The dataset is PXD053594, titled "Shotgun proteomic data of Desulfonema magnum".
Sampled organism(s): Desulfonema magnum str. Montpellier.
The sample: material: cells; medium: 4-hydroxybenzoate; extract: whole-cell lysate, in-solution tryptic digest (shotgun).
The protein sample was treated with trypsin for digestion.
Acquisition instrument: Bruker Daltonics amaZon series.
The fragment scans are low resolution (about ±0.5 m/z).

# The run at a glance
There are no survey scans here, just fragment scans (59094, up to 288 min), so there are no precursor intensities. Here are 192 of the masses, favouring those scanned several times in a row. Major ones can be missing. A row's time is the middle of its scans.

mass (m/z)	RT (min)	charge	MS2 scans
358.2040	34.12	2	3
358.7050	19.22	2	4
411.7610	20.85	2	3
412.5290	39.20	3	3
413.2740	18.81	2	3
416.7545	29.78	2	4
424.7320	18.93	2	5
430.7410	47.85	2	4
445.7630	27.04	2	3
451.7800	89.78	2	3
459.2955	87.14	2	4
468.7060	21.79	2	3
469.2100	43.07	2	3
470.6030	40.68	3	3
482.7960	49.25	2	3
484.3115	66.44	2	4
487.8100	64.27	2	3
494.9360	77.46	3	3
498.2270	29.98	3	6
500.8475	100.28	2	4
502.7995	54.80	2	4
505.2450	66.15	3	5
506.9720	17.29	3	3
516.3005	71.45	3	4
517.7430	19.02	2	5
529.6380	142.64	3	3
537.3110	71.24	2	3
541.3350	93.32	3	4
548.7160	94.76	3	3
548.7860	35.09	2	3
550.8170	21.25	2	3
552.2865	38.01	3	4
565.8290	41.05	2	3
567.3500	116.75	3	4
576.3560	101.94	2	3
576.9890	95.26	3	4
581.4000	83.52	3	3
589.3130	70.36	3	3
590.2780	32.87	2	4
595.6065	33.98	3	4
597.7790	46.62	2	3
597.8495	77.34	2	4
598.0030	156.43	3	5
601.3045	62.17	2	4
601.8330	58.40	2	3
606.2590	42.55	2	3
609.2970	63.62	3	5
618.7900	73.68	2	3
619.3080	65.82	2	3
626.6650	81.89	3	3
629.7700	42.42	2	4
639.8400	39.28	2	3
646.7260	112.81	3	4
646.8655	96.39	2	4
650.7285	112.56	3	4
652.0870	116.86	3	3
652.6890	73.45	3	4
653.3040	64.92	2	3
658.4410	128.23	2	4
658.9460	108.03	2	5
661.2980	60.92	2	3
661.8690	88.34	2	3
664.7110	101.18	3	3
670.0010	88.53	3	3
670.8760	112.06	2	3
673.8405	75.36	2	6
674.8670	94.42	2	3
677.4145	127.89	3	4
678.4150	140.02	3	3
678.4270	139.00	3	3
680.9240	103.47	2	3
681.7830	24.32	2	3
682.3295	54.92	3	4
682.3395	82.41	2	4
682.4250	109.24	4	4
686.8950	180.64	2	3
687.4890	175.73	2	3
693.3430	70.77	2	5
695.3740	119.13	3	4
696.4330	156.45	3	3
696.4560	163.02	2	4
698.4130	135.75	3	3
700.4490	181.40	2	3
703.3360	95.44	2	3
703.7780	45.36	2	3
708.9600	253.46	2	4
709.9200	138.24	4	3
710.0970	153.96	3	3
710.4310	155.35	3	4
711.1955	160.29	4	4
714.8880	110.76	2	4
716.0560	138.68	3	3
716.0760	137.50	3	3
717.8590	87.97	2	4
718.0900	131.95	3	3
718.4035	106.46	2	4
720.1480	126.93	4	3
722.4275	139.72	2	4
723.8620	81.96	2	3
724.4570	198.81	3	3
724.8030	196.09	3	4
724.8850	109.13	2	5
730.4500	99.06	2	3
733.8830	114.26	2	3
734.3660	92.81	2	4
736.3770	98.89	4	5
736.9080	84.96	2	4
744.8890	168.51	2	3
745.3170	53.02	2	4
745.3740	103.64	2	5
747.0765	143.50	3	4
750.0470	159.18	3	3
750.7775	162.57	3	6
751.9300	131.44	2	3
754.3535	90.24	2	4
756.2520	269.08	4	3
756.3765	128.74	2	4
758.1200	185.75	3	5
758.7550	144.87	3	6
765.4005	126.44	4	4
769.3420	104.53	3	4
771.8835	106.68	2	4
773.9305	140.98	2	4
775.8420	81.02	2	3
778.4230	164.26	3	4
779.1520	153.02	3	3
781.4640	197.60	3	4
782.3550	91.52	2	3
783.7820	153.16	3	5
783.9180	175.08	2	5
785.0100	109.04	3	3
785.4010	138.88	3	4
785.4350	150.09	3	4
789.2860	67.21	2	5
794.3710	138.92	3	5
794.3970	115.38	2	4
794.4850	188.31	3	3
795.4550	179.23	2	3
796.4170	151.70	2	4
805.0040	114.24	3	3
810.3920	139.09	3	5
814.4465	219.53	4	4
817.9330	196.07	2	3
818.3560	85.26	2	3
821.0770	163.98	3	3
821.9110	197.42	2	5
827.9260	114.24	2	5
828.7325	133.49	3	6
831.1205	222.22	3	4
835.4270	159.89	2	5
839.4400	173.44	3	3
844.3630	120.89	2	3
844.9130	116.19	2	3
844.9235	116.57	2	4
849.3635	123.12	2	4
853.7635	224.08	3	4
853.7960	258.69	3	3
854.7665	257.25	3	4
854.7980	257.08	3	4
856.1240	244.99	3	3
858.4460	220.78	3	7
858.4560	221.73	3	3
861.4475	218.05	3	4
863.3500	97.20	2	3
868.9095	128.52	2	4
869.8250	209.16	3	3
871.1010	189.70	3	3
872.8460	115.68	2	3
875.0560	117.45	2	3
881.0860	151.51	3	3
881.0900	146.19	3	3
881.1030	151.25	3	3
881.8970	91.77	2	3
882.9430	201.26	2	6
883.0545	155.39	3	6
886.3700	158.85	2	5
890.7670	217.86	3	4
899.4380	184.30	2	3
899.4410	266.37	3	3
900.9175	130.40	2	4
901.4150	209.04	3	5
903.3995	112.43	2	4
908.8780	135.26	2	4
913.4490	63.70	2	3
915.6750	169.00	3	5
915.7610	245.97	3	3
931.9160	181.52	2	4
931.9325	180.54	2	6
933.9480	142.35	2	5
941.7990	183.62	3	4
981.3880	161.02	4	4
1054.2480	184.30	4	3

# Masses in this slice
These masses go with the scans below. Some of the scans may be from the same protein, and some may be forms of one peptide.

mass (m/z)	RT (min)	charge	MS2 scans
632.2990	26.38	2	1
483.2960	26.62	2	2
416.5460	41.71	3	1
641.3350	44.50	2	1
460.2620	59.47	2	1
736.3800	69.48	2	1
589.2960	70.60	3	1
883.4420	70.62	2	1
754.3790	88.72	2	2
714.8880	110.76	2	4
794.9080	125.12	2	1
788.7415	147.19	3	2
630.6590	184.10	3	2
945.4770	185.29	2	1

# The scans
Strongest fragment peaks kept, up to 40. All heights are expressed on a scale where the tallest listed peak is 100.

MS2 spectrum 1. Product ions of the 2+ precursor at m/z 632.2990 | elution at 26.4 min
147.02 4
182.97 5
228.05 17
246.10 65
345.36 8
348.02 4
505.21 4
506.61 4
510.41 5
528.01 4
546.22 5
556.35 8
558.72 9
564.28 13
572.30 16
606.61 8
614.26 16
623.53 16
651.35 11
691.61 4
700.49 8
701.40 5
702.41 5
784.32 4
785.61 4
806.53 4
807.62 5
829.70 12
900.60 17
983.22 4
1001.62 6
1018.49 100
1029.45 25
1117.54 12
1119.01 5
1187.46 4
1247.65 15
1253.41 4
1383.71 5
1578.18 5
Proposed peptide: FSEAEKNPDVK
Est. probability: 99%
Also possible: nothing close
Identified fragments: 147.02 y1+, 228.05 y2-H2O+, 246.10 y2+, 546.22 b5-H2O+, 558.72 y10++, 564.28 b5+, 572.30 y5+, 623.53 precursor-H2O++, 700.49 y6+, 806.53 b7+, 829.70 y7+, 900.60 y8+, 1001.62 b9-NH3+, 1018.49 b9+, 1029.45 y9+, 1117.54 b10+

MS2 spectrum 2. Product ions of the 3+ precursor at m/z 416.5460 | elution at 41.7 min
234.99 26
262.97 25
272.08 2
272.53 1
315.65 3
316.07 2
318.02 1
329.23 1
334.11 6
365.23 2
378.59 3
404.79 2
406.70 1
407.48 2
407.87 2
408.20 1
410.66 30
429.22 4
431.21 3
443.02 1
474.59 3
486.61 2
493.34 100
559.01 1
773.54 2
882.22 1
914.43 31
Proposed peptide: DFAGQVSRPDR
Est. probability: 99%
Also possible: nothing close
Identified fragments: 234.99 a2+, 262.97 b2+, 315.65 y5++, 334.11 b3+, 410.66 precursor-H2O+++, 429.22 y7++, 431.21 b8++, 493.34 y9++, 914.43 y8+

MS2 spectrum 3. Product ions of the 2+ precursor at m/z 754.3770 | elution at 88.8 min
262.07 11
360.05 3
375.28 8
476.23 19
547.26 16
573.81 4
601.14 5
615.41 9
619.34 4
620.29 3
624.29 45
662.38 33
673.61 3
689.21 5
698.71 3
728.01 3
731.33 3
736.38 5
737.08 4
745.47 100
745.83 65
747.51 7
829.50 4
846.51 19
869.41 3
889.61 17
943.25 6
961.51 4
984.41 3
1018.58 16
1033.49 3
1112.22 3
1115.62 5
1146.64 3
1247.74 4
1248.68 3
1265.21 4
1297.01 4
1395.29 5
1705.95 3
Proposed peptide: IFTQEQVDATLSR
Est. probability: 99%
Also possible: nothing close
Identified fragments: 262.07 y2+, 375.28 y3+, 476.23 y4+, 547.26 y5+, 573.81 y10++, 615.41 y11-H2O++, 619.34 b5+, 624.29 y11++, 662.38 y6+, 745.47 precursor-H2O++, 747.51 b6+, 829.50 b7-NH3+, 846.51 b7+, 889.61 y8+, 961.51 b8+, 1018.58 y9+, 1115.62 b10-H2O+, 1146.64 y10+, 1247.74 y11+, 1248.68 y11+ iso1

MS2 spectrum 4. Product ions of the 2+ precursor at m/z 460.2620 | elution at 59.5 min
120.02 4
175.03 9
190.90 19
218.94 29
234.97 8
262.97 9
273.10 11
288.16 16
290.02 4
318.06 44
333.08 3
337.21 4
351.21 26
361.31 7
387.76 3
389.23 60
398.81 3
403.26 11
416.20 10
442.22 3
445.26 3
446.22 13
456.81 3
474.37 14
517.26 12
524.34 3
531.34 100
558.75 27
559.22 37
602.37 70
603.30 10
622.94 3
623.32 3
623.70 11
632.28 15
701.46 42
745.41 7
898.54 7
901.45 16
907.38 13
Proposed peptide: AFVAGADIR
Est. probability: 99%
Also possible: nothing close
Identified fragments: 120.02 imm. F, 175.03 y1+, 190.90 a2+, 218.94 b2+, 288.16 y2+, 290.02 a3+, 318.06 b3+, 351.21 y7++, 361.31 a4+, 389.23 b4+, 403.26 y3+, 446.22 b5+, 474.37 y4+, 517.26 b6+, 531.34 y5+, 602.37 y6+, 603.30 y6+ iso1, 632.28 b7+, 701.46 y7+, 745.41 b8+

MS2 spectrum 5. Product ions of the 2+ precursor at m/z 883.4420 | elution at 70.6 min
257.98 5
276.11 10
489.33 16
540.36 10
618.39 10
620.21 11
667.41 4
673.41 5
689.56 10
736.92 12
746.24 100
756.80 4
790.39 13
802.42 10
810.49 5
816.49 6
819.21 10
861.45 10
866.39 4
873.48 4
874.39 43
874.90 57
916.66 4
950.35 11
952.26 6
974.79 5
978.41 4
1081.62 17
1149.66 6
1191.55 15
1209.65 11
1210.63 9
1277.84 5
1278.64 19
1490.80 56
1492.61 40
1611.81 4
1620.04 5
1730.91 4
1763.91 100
Proposed peptide: FKPLAQMC[Carbamidomethyl]TAENVEK
Est. probability: 99%
Also possible: nothing close
Identified fragments: 276.11 y2+ or b2+, 489.33 y4+, 540.36 b5-NH3+, 618.39 y5+, 667.41 b6-H2O+, 689.56 y6+, 736.92 y13-H2O++ or b13-H2O++, 746.24 y13++ or b13++, 790.39 y7+, 816.49 b7+, 874.90 precursor-H2O++, 950.35 y8+, 1081.62 y9+, 1191.55 y10-H2O+, 1209.65 y10+, 1210.63 y10+ iso1, 1277.84 b11+, 1490.80 y13+, 1620.04 b14+

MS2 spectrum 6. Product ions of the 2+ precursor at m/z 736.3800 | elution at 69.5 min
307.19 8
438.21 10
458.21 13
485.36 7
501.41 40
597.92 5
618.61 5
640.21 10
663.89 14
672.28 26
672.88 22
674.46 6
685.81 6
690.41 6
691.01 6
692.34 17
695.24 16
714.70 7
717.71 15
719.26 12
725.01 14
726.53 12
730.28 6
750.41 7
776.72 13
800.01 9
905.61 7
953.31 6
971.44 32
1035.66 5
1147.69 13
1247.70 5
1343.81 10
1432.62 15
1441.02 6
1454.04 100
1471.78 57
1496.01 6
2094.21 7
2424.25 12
Proposed peptide: KPVIEEC[Carbamidomethyl]DAGLLK
Est. probability: 99%
Also possible: nothing close
Identified fragments: 307.19 b3-H2O+, 438.21 b4+, 501.41 y5+, 597.92 b11-H2O++, 672.28 y12++, 776.72 y7+, 905.61 y8+, 953.31 b8-H2O+, 971.44 b8+, 1147.69 y10+, 1343.81 y12+

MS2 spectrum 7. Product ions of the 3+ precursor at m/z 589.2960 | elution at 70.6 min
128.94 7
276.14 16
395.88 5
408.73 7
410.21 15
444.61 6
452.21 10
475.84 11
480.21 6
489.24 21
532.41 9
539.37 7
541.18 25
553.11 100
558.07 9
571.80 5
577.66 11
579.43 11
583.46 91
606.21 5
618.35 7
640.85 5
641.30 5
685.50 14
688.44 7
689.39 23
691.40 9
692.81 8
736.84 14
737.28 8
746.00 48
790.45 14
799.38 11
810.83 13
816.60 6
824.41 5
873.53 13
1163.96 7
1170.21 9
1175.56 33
Same neutral mass as scan 5, in a different charge state and at about the same time. The peaks in common include that scan's b7+, y4+, y5+, y6+ and y7+.
Proposed peptide: FKPLAQMC[Carbamidomethyl]TAENVEK
Est. probability: 99%
Also possible: nothing close
Identified fragments: 276.14 y2+ or b2+, 395.88 y7++, 408.73 b7++, 475.84 y8++, 489.24 y4+, 532.41 y9-H2O++, 541.18 y9++, 583.46 precursor-H2O+++, 618.35 y5+, 640.85 y11++, 685.50 b6+, 688.44 y12-H2O++, 689.39 y6+, 736.84 b13-H2O++ or y13-H2O++, 746.00 y13++ or b13++, 790.45 y7+, 810.83 b14++, 816.60 b7+

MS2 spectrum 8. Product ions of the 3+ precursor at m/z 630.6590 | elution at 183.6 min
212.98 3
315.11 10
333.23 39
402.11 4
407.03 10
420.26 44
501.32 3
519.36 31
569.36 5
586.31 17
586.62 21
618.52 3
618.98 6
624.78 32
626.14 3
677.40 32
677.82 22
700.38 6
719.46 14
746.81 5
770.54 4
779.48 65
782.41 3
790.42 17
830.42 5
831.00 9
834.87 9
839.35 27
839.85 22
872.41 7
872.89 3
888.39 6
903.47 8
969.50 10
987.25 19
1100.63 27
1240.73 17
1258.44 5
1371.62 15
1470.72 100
Proposed peptide: LVDASDVESAIASLVSEGK
Est. probability: 99%
Also possible: nothing close
Identified fragments: 212.98 b2+, 315.11 y3-H2O+, 333.23 y3+, 402.11 y4-H2O+, 420.26 y4+, 501.32 y5-H2O+, 519.36 y5+, 586.62 b12++, 624.78 precursor-H2O+++, 677.40 b14-H2O++, 700.38 b7+, 719.46 y7+, 746.81 y15++, 770.54 b16-H2O++, 779.48 b16++, 790.42 y8+, 830.42 y17-H2O++, 834.87 b17-H2O++, 839.35 y17++, 872.41 b18++, 903.47 y9+, 969.50 b10-H2O+, 987.25 b10+, 1100.63 b11+, 1240.73 b13-H2O+, 1258.44 b13+, 1371.62 b14+, 1470.72 b15+

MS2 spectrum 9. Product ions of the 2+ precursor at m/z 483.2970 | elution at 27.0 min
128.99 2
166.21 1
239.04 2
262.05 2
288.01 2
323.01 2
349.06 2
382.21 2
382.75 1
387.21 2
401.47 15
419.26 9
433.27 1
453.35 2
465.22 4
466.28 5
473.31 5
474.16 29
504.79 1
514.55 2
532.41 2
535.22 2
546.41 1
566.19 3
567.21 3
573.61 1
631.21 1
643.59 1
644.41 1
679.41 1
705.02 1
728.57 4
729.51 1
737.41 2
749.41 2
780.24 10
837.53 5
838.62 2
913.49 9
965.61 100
Proposed peptide: KGHELLLR
Est. probability: 99%
Also possible: nothing close
Identified fragments: 401.47 y3+, 419.26 y7++, 474.16 precursor-H2O++, 514.55 y4+, 780.24 y6+, 837.53 y7+, 838.62 y7+ iso1

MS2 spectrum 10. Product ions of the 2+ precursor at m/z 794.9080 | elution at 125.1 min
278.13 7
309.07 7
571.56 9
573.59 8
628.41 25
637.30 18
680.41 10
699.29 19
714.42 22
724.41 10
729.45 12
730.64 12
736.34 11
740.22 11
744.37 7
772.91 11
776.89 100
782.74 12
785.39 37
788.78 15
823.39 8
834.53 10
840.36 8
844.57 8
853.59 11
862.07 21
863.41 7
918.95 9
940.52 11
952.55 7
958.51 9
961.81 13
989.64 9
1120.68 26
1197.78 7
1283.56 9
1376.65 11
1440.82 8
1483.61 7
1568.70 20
Proposed peptide: IVQEGINVVMIDMK
Est. probability: 60%
Also possible: nothing close
Identified fragments: 278.13 y2+, 637.30 y5+, 729.45 y13-H2O++, 736.34 y6+, 853.59 b8+, 952.55 b9+, 1376.65 y12+

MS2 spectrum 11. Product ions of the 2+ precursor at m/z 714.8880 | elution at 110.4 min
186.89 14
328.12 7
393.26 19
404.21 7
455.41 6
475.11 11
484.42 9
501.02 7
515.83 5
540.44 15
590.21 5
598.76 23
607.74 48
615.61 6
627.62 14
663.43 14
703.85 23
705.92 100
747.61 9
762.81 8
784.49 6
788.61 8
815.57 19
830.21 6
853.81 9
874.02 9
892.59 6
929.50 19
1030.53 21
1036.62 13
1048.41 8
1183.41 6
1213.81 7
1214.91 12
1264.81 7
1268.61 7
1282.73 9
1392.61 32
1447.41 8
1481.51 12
Proposed peptide: TILATNTSSFFVK
Est. probability: 99%
Also possible: nothing close
Identified fragments: 328.12 b3+, 393.26 y3+, 515.83 y9++, 540.44 y4+, 607.74 y11++, 627.62 y5+, 705.92 precursor-H2O++, 784.49 b8-H2O+, 815.57 y7+, 929.50 y8+, 1030.53 y9+, 1036.62 b10+, 1214.91 y11+, 1264.81 b12-H2O+, 1282.73 b12+

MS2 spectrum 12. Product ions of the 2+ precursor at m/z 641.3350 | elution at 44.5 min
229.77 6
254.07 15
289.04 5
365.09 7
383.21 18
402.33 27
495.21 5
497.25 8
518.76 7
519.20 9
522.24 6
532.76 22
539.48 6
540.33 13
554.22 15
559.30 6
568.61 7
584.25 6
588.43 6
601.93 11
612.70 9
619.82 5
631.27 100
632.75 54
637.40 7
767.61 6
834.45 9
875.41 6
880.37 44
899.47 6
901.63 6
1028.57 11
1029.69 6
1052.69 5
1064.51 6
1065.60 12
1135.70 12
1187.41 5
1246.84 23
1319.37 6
Proposed peptide: RPEGVPEDLAAK
Est. probability: 99%
Also possible: nothing close
Identified fragments: 254.07 b2+, 289.04 y3+, 365.09 b3-H2O+, 383.21 b3+, 402.33 y4+, 497.25 b9++, 522.24 b5-NH3+, 532.76 b10++, 539.48 b5+, 554.22 y11-H2O++, 632.75 precursor-H2O++, 880.37 b8+, 899.47 y9+, 1028.57 y10+, 1029.69 y10+ iso1, 1064.51 b10+, 1135.70 b11+

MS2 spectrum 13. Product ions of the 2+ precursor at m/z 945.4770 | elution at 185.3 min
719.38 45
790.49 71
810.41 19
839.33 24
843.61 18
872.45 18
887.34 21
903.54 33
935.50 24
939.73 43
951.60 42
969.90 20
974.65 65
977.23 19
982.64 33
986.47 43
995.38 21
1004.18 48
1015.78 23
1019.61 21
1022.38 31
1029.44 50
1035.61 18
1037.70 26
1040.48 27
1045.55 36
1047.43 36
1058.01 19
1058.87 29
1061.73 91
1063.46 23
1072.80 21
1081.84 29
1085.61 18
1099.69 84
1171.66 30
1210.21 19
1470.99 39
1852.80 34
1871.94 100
Same neutral mass as scan 8, in a different charge state, but 2 min later. The peaks in common include scan 8's y7+, y8+, y9+ and y17++.
Proposed peptide: LVDASDVESAIASLVSEGK
Est. probability: 90%
Also possible: nothing close
Identified fragments: 719.38 y7+, 790.49 y8+, 839.33 y17++, 903.54 y9+, 974.65 y10+, 1061.73 y11+, 1171.66 b12+

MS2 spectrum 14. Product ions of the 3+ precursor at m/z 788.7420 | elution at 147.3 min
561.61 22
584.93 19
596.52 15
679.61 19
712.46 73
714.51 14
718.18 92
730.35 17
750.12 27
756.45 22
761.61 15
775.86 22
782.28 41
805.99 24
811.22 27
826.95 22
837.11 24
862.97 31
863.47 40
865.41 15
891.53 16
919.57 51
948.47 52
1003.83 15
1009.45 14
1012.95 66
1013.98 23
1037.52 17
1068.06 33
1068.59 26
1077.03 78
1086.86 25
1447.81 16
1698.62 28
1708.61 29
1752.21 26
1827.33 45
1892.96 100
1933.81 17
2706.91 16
Proposed peptide: IVQEGINVVMIDMKDEFVER
Est. probability: 90%
Also possible: nothing close
Identified fragments: 584.93 y9++, 679.61 y5+, 718.18 y18+++, 756.45 y12++, 805.99 y13++, 862.97 y14++, 919.57 y15++, 948.47 y16++, 1003.83 y17-H2O++ or y17-NH3++, 1012.95 y17++

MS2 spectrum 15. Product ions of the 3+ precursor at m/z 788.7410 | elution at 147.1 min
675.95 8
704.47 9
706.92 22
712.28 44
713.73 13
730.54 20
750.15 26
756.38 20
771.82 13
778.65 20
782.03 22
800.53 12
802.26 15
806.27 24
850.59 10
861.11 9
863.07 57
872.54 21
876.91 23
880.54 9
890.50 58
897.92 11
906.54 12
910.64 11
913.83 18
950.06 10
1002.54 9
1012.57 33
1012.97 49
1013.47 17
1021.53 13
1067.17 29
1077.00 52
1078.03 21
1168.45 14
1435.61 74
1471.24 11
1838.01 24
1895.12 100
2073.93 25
Same precursor as scan 14 and at about the same time. Shared peaks include that scan's y12++, y13++, y14++ and y17++.
Proposed peptide: IVQEGINVVMIDMKDEFVER
Est. probability: 90%
Also possible: nothing close
Identified fragments: 706.92 y11++, 756.38 y12++, 806.27 y13++, 863.07 y14++, 910.64 y15-H2O++, 1012.97 y17++, 1077.00 y18++, 1168.45 y9+, 1838.01 y15+, 1895.12 y16+

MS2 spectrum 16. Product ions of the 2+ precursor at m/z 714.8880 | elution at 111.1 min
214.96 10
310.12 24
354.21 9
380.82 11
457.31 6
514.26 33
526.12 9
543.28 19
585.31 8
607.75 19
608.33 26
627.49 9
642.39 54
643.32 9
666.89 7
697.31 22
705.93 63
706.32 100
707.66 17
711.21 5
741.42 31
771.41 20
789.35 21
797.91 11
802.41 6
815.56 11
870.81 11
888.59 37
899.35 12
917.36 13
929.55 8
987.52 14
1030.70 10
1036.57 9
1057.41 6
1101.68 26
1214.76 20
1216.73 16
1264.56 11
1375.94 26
Same precursor as scan 11. The peaks in common include scan 11's b10+, y5+, y7+, y8+, y9+ and y11+.
Proposed peptide: TILATNTSSFFVK
Est. probability: 99%
Also possible: nothing close
Identified fragments: 310.12 b3-H2O+, 627.49 y5+, 697.31 b7-H2O+ or y6-NH3+, 706.32 precursor-H2O++, 802.41 b8+, 815.56 y7+, 929.55 y8+, 1030.70 y9+, 1036.57 b10+, 1101.68 y10+, 1214.76 y11+

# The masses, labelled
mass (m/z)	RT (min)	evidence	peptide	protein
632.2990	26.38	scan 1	FSEAEKNPDVK	enoyl-CoA hydratase (A0A975BPW0)
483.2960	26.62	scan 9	KGHELLLR	enoyl-CoA hydratase (A0A975BPW0)
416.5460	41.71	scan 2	DFAGQVSRPDR	enoyl-CoA hydratase (A0A975BPW0)
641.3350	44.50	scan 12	RPEGVPEDLAAK	enoyl-CoA hydratase (A0A975BPW0)
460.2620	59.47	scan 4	AFVAGADIR	enoyl-CoA hydratase (A0A975BPW0)
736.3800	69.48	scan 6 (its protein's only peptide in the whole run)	KPVIEEC[Carbamidomethyl]DAGLLK	PocR domain-containing protein (A0A975BPQ5) (rests on one peptide)
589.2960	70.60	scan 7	FKPLAQMC[Carbamidomethyl]TAENVEK	enoyl-CoA hydratase (A0A975BPW0)
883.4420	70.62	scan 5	FKPLAQMC[Carbamidomethyl]TAENVEK	enoyl-CoA hydratase (A0A975BPW0)
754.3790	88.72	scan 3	IFTQEQVDATLSR	enoyl-CoA hydratase (A0A975BPW0)
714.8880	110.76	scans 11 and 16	TILATNTSSFFVK	enoyl-CoA hydratase (A0A975BPW0)
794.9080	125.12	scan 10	IVQEGINVVMIDMK (uncertain)	enoyl-CoA hydratase (A0A975BPW0), if the peptide is right
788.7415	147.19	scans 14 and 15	IVQEGINVVMIDMKDEFVER	enoyl-CoA hydratase (A0A975BPW0)
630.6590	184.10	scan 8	LVDASDVESAIASLVSEGK	enoyl-CoA hydratase (A0A975BPW0)
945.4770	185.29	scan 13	LVDASDVESAIASLVSEGK	enoyl-CoA hydratase (A0A975BPW0)

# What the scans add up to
- Scans 1, 2, 3, 4, 5, 7, 8, 9, 11, 12, 13, 14, 15 and 16: 10 peptides of enoyl-CoA hydratase (dnm_055620, A0A975BPW0). These scans cover residues 23-42, 59-71, 113-136, 407-417, 427-435, 455-462, 552-570, 583-597 and 603-614 of its 679 residues. Scan 10 may belong here too.